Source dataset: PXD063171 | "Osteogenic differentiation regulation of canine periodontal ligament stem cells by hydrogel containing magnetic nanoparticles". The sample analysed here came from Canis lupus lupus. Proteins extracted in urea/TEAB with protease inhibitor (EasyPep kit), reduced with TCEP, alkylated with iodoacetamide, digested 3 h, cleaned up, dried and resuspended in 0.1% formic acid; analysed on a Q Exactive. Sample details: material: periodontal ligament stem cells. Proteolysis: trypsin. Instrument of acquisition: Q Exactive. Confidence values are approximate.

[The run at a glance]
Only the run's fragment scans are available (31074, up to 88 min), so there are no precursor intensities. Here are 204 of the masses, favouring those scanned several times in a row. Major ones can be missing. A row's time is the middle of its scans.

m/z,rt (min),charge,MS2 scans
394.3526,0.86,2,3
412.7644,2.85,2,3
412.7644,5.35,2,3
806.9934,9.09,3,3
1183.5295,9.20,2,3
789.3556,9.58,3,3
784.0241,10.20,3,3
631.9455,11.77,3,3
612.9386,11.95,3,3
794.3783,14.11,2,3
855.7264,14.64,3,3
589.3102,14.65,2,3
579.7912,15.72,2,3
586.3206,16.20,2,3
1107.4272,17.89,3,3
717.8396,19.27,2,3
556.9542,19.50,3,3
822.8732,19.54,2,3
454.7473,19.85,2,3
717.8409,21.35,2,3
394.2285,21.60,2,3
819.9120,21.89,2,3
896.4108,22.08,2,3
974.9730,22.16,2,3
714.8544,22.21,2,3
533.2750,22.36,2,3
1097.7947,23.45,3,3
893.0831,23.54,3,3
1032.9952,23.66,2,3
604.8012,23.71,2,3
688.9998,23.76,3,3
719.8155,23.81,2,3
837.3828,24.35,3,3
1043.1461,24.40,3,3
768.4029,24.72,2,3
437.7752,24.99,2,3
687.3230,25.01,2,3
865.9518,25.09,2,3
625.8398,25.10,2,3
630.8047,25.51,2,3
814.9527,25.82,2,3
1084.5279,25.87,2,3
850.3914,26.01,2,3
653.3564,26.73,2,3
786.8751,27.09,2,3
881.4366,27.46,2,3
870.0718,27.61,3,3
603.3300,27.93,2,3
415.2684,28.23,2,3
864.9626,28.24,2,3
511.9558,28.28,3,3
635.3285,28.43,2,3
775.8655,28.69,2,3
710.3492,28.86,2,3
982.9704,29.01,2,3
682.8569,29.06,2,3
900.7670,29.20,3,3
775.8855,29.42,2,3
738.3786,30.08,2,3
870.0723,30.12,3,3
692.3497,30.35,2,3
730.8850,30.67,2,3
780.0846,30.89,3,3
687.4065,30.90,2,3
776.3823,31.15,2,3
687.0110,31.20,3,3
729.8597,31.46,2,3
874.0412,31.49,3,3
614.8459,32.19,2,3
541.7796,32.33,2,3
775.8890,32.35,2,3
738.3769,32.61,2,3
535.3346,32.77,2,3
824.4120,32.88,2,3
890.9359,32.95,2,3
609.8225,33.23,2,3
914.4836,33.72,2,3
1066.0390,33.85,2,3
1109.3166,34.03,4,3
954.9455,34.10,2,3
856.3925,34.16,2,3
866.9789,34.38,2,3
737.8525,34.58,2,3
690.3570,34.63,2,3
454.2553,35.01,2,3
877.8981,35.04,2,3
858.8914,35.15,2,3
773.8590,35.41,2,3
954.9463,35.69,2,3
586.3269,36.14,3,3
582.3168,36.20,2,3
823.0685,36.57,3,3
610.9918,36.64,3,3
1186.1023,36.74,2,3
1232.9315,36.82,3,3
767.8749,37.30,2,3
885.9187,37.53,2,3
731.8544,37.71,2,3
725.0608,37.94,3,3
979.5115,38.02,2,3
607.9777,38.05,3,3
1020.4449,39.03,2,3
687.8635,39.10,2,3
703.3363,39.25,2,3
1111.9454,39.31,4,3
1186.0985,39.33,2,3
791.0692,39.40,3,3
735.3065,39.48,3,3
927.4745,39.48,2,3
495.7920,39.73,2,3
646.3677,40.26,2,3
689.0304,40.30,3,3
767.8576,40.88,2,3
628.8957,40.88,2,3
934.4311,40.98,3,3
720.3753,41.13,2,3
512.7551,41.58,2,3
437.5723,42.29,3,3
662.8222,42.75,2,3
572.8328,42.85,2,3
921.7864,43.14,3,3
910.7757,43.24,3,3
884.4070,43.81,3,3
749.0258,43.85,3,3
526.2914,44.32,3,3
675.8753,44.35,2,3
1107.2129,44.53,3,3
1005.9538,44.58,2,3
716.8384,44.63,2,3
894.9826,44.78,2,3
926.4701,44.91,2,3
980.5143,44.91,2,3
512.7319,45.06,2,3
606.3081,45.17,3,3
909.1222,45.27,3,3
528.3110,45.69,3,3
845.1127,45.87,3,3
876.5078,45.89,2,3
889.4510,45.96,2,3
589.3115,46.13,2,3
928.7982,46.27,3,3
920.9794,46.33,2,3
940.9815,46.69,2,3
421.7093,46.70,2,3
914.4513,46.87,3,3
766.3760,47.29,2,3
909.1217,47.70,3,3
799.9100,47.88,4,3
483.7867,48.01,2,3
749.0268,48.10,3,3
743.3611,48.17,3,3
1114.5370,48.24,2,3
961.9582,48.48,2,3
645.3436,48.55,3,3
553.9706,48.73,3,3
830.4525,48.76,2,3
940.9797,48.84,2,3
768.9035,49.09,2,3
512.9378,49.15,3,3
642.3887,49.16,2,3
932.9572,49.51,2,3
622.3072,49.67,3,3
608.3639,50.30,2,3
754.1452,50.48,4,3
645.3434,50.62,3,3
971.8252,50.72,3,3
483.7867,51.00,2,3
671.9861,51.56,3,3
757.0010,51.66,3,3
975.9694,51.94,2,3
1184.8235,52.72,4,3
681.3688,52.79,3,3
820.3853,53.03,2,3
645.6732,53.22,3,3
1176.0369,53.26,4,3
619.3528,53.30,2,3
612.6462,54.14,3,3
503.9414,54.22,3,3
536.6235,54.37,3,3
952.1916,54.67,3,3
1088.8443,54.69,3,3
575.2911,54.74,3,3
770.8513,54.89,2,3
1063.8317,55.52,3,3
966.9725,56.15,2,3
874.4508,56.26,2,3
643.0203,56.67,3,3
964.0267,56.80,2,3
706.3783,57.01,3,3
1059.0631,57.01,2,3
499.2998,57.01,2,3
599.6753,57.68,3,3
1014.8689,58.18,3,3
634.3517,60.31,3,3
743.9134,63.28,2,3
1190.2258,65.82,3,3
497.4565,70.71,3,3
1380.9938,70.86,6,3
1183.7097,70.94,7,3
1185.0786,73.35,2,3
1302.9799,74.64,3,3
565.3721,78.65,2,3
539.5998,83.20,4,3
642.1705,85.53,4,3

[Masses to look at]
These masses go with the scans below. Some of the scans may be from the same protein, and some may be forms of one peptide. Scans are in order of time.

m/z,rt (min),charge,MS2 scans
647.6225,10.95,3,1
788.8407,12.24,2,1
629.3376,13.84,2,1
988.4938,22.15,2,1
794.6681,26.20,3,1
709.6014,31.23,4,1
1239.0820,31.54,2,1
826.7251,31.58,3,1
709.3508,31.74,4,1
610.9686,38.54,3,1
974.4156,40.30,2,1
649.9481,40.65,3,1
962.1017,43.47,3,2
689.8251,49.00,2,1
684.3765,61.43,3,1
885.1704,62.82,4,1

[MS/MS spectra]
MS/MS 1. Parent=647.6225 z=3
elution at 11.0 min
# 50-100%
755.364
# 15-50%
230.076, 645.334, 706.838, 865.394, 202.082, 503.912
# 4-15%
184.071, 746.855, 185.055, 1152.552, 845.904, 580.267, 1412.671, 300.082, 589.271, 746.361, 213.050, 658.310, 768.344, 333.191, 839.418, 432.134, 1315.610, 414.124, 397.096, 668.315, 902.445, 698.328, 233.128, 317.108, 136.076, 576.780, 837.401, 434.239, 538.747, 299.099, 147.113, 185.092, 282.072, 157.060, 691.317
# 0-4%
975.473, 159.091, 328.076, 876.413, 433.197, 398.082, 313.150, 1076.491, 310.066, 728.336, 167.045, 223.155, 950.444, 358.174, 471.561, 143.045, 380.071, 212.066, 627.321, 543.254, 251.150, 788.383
Identified fragments: 136.076 imm Y, 147.113 y1, 159.091 imm W, 202.082 a2, 212.066 b2-H2O, 213.050 b2-NH3, 230.076 b2, 299.099 b3-H2O, 300.082 b3-NH3, 313.150 int PNT, 317.108 b3, 333.191 y2, 358.174 int PPY, 414.124 b4-H2O, 432.134 b4, 434.239 y3, 543.254 int PPYGQ, 576.780 y10++, 627.321 y5-H2O, 645.334 y5, 658.310 y11++, 698.328 y12-NH3++, 706.838 y12++, 746.361 y13-H2O++, 746.855 y13-NH3++, 755.364 y13++, 839.418 y7, 950.444 y8-NH3, 1152.552 y10, 1315.610 y11, 1412.671 y12
Peptide matches:
1. NDSDPPYGQQGHPNTWK: confident

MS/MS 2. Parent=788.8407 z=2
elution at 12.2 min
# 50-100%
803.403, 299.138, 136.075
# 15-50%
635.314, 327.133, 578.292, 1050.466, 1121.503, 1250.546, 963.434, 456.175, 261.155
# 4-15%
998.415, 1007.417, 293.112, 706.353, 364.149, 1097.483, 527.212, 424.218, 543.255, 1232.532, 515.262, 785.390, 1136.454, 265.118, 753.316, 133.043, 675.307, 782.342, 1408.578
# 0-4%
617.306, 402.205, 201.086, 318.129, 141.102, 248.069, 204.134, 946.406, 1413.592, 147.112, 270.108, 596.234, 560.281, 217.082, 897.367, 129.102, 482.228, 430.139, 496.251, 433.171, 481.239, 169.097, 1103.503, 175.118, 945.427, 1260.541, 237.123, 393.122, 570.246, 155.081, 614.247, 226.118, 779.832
Identified fragments: 129.102 y1-H2O, 133.043 imm C(cam), 136.075 imm Y, 141.102 int PA-CO, 147.112 y1, 155.081 int GP, 169.097 int PA, 201.086 int EA, 204.134 y2, 226.118 int PAG, 248.069 int SC(cam), 261.155 y3, 265.118 int YE-CO, 293.112 int YE, 299.138 a2, 327.133 b2, 364.149 int YEA, 402.205 y9++, 424.218 y4, 456.175 b3, 481.239 y5, 527.212 b4, 543.255 int PAGPGY, 578.292 y6, 596.234 b5-H2O, 614.247 b5, 635.314 y7, 706.353 y8, 779.832 precursor-H2O++, 803.403 y9, 946.406 y10-NH3, 963.434 y10, 1050.466 y11, 1121.503 y12, 1232.532 y13-H2O, 1250.546 y13
Peptide matches:
1. YYEASC(cam)PAGPGYGGK: confident

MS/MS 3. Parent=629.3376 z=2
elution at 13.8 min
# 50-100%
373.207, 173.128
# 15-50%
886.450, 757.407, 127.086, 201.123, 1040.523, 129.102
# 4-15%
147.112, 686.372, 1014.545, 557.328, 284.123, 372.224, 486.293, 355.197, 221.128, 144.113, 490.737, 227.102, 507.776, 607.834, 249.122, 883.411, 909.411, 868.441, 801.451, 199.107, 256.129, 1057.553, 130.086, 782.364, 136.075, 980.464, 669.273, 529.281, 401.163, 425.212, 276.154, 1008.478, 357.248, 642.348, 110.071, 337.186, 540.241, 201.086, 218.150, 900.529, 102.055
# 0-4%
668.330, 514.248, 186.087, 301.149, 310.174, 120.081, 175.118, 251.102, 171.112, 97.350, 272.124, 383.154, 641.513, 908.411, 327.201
Identified fragments: 102.055 imm E, 129.102 y1-H2O, 130.086 y1-NH3, 147.112 y1, 173.128 a2, 199.107 int PE-CO, 201.086 int EA, 201.123 b2, 227.102 int PE, 272.124 int AEA, 276.154 y2, 301.149 int K(carb)E, 355.197 b3-NH3, 372.224 b3, 373.207 y3, 401.163 int EAEA, 486.293 y4, 529.281 y9++, 557.328 y5, 686.372 y6, 757.407 y7, 868.441 b8-NH3, 886.450 y8, 1040.523 y9-NH3, 1057.553 y9
Peptide matches:
1. SLK(carb)EAEALPEK: probable

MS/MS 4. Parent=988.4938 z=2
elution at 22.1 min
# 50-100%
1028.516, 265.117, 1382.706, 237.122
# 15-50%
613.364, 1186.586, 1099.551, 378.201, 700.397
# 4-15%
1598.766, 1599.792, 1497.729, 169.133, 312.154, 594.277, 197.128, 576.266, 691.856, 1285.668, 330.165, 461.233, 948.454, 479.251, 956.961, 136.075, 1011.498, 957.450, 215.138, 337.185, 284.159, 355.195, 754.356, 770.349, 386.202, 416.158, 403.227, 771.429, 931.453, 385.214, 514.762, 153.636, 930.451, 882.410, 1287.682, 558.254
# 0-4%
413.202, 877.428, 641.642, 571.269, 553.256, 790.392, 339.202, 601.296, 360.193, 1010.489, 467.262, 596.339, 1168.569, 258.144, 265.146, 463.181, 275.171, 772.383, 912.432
Identified fragments: 136.075 imm Y, 169.133 int PV-CO, 197.128 int PV, 215.138 int IT, 237.122 a2, 258.144 y2-NH3, 265.117 b2, 275.171 y2, 284.159 int PVS, 312.154 int DPV, 330.165 int ITD, 339.202 int PLQ, 355.195 int PVSA, 360.193 b3-H2O, 378.201 b3, 386.202 y3-NH3, 403.227 y3, 413.202 int TDPV, 416.158 int SAPC(cam), 461.233 b4-H2O, 467.262 int PLQQ, 479.251 b4, 514.762 y9++, 576.266 b5-H2O, 594.277 b5, 596.339 y5-NH3, 613.364 y5, 691.856 y13++, 700.397 y6, 771.429 y7, 772.383 b7-H2O, 790.392 b7, 877.428 b8, 930.451 b9-H2O, 931.453 y8, 948.454 b9, 1011.498 y9-NH3, 1028.516 y9, 1099.551 y10, 1168.569 y11-H2O, 1186.586 y11, 1382.706 y13, 1497.729 y14, 1598.766 y15
Peptide matches:
1. TYITDPVSAPC(cam)ASPLQQK: confident

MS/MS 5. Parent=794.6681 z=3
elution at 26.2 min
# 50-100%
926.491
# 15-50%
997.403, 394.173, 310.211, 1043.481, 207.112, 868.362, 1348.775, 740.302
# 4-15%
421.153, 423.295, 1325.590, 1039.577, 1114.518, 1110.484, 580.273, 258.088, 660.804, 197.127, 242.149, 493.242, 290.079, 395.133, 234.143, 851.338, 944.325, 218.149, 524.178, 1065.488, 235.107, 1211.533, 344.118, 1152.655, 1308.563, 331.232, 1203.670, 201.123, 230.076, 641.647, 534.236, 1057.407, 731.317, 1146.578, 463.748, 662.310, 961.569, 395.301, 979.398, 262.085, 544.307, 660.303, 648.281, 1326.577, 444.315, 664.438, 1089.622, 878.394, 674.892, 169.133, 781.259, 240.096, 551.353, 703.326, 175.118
Identified fragments: 207.112 a2, 234.143 y2, 235.107 b2, 394.173 y3, 395.133 b3, 421.153 int PC(cam)Y, 493.242 y4, 524.178 b4, 534.236 int PC(cam)YI, 580.273 y5, 648.281 int PC(cam)YIN, 740.302 y6, 781.259 b6, 851.338 y7-NH3, 868.362 y7, 944.325 b7, 979.398 y8-H2O, 997.403 y8, 1057.407 b8, 1110.484 y9, 1211.533 y10
Peptide matches:
1. AYC(cam)EPC(cam)YINTLEQC(cam)SVC(cam)SK: confident

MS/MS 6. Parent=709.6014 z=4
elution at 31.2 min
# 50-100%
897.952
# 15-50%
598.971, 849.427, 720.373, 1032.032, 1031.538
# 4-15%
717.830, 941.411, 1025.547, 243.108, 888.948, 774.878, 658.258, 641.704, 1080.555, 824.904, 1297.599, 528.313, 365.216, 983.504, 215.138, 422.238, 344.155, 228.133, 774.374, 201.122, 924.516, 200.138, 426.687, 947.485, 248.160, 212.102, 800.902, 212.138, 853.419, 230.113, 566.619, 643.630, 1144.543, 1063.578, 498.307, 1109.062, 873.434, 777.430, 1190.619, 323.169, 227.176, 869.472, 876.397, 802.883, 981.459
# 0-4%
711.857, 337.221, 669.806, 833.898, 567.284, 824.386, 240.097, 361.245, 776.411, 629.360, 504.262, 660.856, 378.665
Identified fragments: 212.102 int QT-H2O, 215.138 int LT, 230.113 int QT, 243.108 b3, 248.160 y2, 323.169 int GPPA, 344.155 b4, 361.245 y3, 365.216 int PPAV, 498.307 y4, 566.619 y14+++, 598.971 y15+++, 658.258 b8-H2O, 720.373 y19+++, 800.902 y13++, 849.427 y14++, 869.472 y7, 888.948 y15-H2O++, 897.952 y15++, 941.411 b11, 947.485 y16++, 1031.538 y18++, 1032.032 y18++ isotope
Peptide matches:
1. GGQTGSMGPPAVPPSFRPEDELEHLTK with an M+1 precursor: probable

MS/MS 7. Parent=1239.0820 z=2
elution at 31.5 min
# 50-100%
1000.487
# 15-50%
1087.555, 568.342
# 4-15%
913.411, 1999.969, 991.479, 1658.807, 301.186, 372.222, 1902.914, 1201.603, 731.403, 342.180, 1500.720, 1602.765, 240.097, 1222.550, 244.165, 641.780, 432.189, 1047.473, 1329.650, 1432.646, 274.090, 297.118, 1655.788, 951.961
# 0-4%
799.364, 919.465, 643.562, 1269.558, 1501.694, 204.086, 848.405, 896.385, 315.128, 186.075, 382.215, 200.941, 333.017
Identified fragments: 240.097 b2-H2O, 244.165 y2, 297.118 b3-H2O, 301.186 y3, 315.128 b3, 342.180 int PPF, 372.222 y4, 568.342 y6, 731.403 y7, 919.465 y9, 951.961 y19++, 991.479 y20-H2O++, 1000.487 y20++, 1087.555 y11, 1201.603 y12, 1329.650 y13, 1500.720 y15, 1658.807 y17, 1902.914 y19, 1999.969 y20
Peptide matches:
1. EQGYPPFGTGNQNPAGMYPVAGPK: confident

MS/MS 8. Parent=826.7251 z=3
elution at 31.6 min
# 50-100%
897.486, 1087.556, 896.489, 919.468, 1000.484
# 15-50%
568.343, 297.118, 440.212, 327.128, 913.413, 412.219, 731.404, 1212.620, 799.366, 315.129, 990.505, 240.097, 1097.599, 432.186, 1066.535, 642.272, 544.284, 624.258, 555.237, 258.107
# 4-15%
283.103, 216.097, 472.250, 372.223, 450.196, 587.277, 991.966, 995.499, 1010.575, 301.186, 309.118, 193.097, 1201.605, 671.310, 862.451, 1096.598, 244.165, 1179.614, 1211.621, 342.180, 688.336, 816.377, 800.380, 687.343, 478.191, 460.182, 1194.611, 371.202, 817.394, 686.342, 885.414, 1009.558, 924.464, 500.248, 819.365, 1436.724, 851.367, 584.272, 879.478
Identified fragments: 216.097 int GTG, 240.097 b2-H2O, 244.165 y2, 258.107 b2, 297.118 b3-H2O, 301.186 y3, 315.129 b3, 342.180 int PPF, 372.223 y4, 450.196 a4, 460.182 b4-H2O, 478.191 b4, 500.248 int PPFGT, 544.284 y11++, 568.343 y6, 731.404 y7, 819.365 b7, 862.451 y8, 919.468 y9, 990.505 y10, 991.966 y20-NH3++, 1000.484 y20++, 1087.556 y11, 1201.605 y12
Peptide matches:
1. EQGYPPFGTGNQNPAGMYPVAGPK with an M+1 precursor: confident

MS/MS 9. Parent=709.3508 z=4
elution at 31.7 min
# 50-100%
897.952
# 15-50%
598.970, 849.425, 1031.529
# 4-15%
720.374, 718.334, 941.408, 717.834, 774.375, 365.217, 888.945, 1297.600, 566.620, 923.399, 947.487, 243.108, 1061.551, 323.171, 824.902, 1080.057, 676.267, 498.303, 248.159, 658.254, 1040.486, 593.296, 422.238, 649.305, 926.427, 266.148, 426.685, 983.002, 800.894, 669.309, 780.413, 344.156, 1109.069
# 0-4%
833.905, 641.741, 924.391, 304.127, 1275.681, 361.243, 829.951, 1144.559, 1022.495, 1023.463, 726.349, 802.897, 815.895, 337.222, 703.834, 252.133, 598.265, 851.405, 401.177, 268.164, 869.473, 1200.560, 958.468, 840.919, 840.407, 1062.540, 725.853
Identified fragments: 243.108 b3, 248.159 y2, 252.133 int GPP, 266.148 int PPA, 268.164 int PAV, 323.171 int GPPA, 344.156 b4, 361.243 y3, 365.217 int PPAV, 401.177 b5, 498.303 y4, 566.620 y14+++, 598.970 y15+++, 658.254 b8-H2O, 676.267 b8, 720.374 y19+++, 800.894 y13++, 840.919 y14-NH3++, 849.425 y14++, 869.473 y7, 888.945 y15-H2O++, 897.952 y15++, 923.399 b11-H2O, 924.391 b11-NH3, 941.408 b11, 947.487 y16++, 983.002 y17++, 1031.529 y18++, 1040.486 b12, 1080.057 y19++
Peptide matches:
1. GGQTGSMGPPAVPPSFRPEDELEHLTK: confident

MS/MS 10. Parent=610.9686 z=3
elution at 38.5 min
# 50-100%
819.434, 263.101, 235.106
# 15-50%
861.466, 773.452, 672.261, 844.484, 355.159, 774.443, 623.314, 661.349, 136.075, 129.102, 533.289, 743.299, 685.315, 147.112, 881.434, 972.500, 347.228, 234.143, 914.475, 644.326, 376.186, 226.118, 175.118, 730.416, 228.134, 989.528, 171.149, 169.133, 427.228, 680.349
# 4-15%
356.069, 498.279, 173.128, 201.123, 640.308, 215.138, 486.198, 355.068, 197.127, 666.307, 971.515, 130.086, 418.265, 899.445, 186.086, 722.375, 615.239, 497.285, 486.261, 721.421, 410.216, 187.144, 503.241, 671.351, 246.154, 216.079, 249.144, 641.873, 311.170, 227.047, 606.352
Identified fragments: 129.102 y1-H2O, 130.086 y1-NH3, 147.112 y1, 226.118 b2, 228.134 int GAV, 234.143 y2, 347.228 y3, 355.159 b3, 486.198 b4, 486.261 y9-H2O++, 533.289 y5, 615.239 b5, 644.326 y6-NH3, 661.349 y6, 672.261 b6, 743.299 b7, 861.466 y8, 971.515 y9-H2O, 972.500 y9-NH3, 989.528 y9
Peptide matches:
1. (+26)-QAEMEGAVQSIQGELSK: probable

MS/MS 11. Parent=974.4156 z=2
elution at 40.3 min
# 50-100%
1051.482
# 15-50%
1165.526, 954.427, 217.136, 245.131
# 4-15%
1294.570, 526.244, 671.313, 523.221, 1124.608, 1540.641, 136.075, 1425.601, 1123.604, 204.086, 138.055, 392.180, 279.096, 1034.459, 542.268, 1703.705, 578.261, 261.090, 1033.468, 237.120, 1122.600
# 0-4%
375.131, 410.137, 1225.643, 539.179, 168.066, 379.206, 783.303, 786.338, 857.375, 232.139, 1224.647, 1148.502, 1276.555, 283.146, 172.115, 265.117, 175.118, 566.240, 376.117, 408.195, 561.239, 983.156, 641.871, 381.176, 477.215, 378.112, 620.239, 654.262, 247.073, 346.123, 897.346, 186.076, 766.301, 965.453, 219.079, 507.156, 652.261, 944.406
Identified fragments: 136.075 imm Y, 175.118 y1, 217.136 a2, 219.079 int DM-CO, 232.139 y2, 245.131 b2, 247.073 int DM, 261.090 int ME, 279.096 int YD, 375.131 int MEN, 376.117 int DME, 379.206 y3, 381.176 int PPAD, 392.180 int LYD, 408.195 b3, 410.137 int YDM, 523.221 b4, 526.244 y9++, 539.179 int YDME, 542.268 y4, 654.262 b5, 671.313 y5, 783.303 b6, 786.338 y6, 857.375 y7, 897.346 b7, 954.427 y8, 1033.468 y9-H2O, 1034.459 y9-NH3, 1051.482 y9, 1148.502 y10-NH3, 1165.526 y10, 1276.555 y11-H2O, 1294.570 y11, 1425.601 y12, 1540.641 y13, 1703.705 y14
Peptide matches:
1. MLYDMENPPADEYFGR: confident

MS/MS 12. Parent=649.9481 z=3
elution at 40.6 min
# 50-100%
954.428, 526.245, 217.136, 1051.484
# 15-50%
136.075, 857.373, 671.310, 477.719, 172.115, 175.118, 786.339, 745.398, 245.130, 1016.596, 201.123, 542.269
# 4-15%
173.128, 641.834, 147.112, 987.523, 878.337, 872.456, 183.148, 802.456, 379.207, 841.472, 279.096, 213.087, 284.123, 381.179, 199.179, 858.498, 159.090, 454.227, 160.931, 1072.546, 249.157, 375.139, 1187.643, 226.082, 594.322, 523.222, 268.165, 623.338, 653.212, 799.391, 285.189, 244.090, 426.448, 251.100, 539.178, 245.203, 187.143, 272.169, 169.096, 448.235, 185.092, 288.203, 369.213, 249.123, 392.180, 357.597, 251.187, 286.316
The same neutral mass as scan 11, at another charge and at about the same time. Shared peaks include that scan's y3, y4, y5, y6, y7, y8, y9 and y9++.
Identified fragments: 136.075 imm Y, 169.096 int PA, 175.118 y1, 217.136 a2, 226.082 int EN-H2O, 244.090 int EN, 245.130 b2, 251.100 int YD-CO, 279.096 int YD, 284.123 int PAD, 379.207 y3, 381.179 int PPAD, 392.180 int LYD, 477.719 y8++, 523.222 b4, 526.245 y9++, 539.178 int YDME, 542.269 y4, 671.310 y5, 786.339 y6, 857.373 y7, 954.428 y8, 1051.484 y9
Peptide matches:
1. MLYDMENPPADEYFGR: confident

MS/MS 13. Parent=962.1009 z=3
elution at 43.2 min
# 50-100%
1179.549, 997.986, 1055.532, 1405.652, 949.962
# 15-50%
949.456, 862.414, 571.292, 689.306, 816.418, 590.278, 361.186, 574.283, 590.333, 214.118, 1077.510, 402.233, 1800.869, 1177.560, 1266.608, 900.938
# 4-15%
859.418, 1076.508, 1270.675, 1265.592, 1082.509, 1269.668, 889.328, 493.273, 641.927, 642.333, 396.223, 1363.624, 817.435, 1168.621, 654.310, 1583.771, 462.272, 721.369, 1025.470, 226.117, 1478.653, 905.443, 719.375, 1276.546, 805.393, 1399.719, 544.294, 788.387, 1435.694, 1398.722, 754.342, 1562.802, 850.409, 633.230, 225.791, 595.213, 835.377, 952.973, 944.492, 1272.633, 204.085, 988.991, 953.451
Identified fragments: 226.117 int QP, 396.223 int PGLQ, 462.272 int PPPGL, 493.273 int PPGLQ, 571.292 y5, 590.278 y11++, 595.213 b6, 642.333 y6, 805.393 y7, 862.414 y8, 889.328 b8, 900.938 y17++, 949.456 y18++, 949.962 y18++ isotope, 988.991 y19-H2O++, 997.986 y19++, 1025.470 y9, 1082.509 y10, 1179.549 y11, 1405.652 y13, 1478.653 b14, 1800.869 y17
Peptide matches:
1. GGMDYAYMPPPGLQPEPGYGYAPNQGR with an M+1 precursor: probable

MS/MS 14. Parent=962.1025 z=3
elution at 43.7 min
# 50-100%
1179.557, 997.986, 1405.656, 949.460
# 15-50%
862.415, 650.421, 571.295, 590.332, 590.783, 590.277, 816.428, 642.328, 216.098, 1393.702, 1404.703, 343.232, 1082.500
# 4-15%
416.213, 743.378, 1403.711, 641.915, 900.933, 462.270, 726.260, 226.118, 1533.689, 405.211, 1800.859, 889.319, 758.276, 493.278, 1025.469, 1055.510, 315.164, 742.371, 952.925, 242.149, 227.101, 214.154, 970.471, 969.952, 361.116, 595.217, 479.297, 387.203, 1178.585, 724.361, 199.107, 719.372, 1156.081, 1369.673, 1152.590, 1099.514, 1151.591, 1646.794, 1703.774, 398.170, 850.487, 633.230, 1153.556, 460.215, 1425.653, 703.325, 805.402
Identified fragments: 199.107 int PE-CO, 214.154 int LQ-CO, 226.118 int QP, 227.101 int PE, 242.149 int LQ, 361.116 b4, 398.170 int YAY, 462.270 int PPPGL, 493.278 int PPGLQ, 571.295 y5, 590.277 y11++, 590.783 y11++ isotope, 595.217 b6, 642.328 y6, 703.325 y13++, 758.276 b7, 805.402 y7, 862.415 y8, 889.319 b8, 900.933 y17++, 949.460 y18++, 997.986 y19++, 1025.469 y9, 1082.500 y10, 1179.557 y11, 1405.656 y13, 1533.689 y14, 1646.794 y15, 1800.859 y17
Peptide matches:
1. GGMDYAYMPPPGLQPEPGYGYAPNQGR with an M+1 precursor: confident

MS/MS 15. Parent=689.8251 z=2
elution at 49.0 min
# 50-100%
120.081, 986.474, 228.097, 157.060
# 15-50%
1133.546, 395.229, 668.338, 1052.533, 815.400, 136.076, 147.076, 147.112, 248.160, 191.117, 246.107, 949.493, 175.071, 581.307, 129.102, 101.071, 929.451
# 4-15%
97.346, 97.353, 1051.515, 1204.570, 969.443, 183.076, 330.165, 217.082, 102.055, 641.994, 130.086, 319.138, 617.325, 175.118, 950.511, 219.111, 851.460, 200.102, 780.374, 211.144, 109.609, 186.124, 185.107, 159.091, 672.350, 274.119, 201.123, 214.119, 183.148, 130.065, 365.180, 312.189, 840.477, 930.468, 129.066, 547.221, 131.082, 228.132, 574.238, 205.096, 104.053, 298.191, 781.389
Identified fragments: 120.081 imm F, 129.102 y1-H2O, 130.086 y1-NH3, 147.076 a2, 147.112 y1, 157.060 b2-H2O, 159.091 imm W, 175.071 b2, 191.117 int AF-CO, 205.096 int FG, 219.111 int AF, 228.097 b3-H2O, 246.107 b3, 248.160 y2, 274.119 int SW, 319.138 int FGN, 395.229 y3, 547.221 b6-NH3, 581.307 y4, 668.338 y5, 815.400 y6, 929.451 y7, 969.443 y8-NH3, 986.474 y8, 1133.546 y9, 1204.570 y10
Peptide matches:
1. SSAFGNFSWFTK: confident

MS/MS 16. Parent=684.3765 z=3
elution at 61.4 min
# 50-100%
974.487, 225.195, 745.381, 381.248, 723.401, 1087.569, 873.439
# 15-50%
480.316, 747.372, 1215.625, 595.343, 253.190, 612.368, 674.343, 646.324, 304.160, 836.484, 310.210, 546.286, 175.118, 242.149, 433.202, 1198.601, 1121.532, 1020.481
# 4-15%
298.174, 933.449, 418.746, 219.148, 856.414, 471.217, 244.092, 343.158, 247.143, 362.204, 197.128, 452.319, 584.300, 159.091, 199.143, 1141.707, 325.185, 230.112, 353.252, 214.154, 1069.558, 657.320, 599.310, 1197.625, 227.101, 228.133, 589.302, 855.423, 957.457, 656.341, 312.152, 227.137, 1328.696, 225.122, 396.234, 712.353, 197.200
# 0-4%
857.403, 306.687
Identified fragments: 175.118 y1, 214.154 int QI-CO, 225.195 a2, 228.133 int GAV, 230.112 int TQ, 242.149 int QI, 244.092 int DQ, 253.190 b2, 304.160 y2, 310.210 b3, 343.158 int VDQ, 353.252 a4, 381.248 b4, 433.202 y3, 452.319 a5, 480.316 b5, 546.286 y4, 595.343 b6, 599.310 y10-H2O++, 657.320 y5-NH3, 674.343 y5, 723.401 b7, 745.381 y6, 836.484 b8, 855.423 y7-H2O, 856.414 y7-NH3, 873.439 y7, 957.457 y8-NH3, 974.487 y8, 1069.558 y9-H2O, 1087.569 y9, 1197.625 y10-H2O, 1198.601 y10-NH3, 1215.625 y10
Peptide matches:
1. (+26)-IIGAVDQIQLTQAQLEER: probable

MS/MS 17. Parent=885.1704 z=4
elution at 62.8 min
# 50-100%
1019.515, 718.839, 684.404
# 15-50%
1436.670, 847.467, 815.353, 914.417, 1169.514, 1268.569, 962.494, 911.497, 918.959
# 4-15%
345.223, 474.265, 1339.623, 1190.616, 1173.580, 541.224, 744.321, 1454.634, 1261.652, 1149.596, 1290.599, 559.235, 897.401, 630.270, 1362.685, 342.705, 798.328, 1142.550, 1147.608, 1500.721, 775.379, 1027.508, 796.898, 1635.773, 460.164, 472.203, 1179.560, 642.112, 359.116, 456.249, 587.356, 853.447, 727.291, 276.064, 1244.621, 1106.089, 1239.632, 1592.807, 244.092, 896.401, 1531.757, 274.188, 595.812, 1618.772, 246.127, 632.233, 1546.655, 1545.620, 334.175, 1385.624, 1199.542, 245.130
Identified fragments: no assignments
Peptide matches: unassigned

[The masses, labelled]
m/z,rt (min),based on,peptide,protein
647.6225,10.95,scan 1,NDSDPPYGQQGHPNTWK,LPP
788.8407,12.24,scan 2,YYEASC(cam)PAGPGYGGK,LPP
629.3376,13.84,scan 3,SLK(carb)EAEALPEK,Caveolae associated protein 1 (A0A8C0LYF2)
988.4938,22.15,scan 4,TYITDPVSAPC(cam)ASPLQQK,LPP
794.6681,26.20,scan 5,AYC(cam)EPC(cam)YINTLEQC(cam)SVC(cam)SK,LPP
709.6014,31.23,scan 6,GGQTGSMGPPAVPPSFRPEDELEHLTK with an M+1 precursor,LPP
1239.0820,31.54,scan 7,EQGYPPFGTGNQNPAGMYPVAGPK,LPP
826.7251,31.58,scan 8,EQGYPPFGTGNQNPAGMYPVAGPK with an M+1 precursor,LPP
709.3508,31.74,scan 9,GGQTGSMGPPAVPPSFRPEDELEHLTK,LPP
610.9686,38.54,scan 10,(+26)-QAEMEGAVQSIQGELSK,Caveolae associated protein 1 (A0A8C0LYF2)
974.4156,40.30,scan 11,MLYDMENPPADEYFGR,LPP
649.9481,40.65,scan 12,MLYDMENPPADEYFGR,LPP
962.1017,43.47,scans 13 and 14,GGMDYAYMPPPGLQPEPGYGYAPNQGR with an M+1 precursor,LPP
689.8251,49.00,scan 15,SSAFGNFSWFTK,ANO6
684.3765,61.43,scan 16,(+26)-IIGAVDQIQLTQAQLEER,Caveolae associated protein 1 (A0A8C0LYF2)
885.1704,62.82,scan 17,not assigned,-

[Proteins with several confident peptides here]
- Scans 1, 2, 4, 5, 6, 7, 8, 9, 11, 12, 13 and 14: 8 peptides of LIM domain containing preferred translocation partner in lipoma (LPP, A0A8C0Z1I3). These scans cover residues 321-379, 381-404, 406-450, 452-467 and 515-533 of its 664 residues.
- Scans 3, 10 and 16: 3 peptides of Caveolae associated protein 1 (A0A8C0LYF2). These scans cover residues 61-95 and 171-181 of its 433 residues.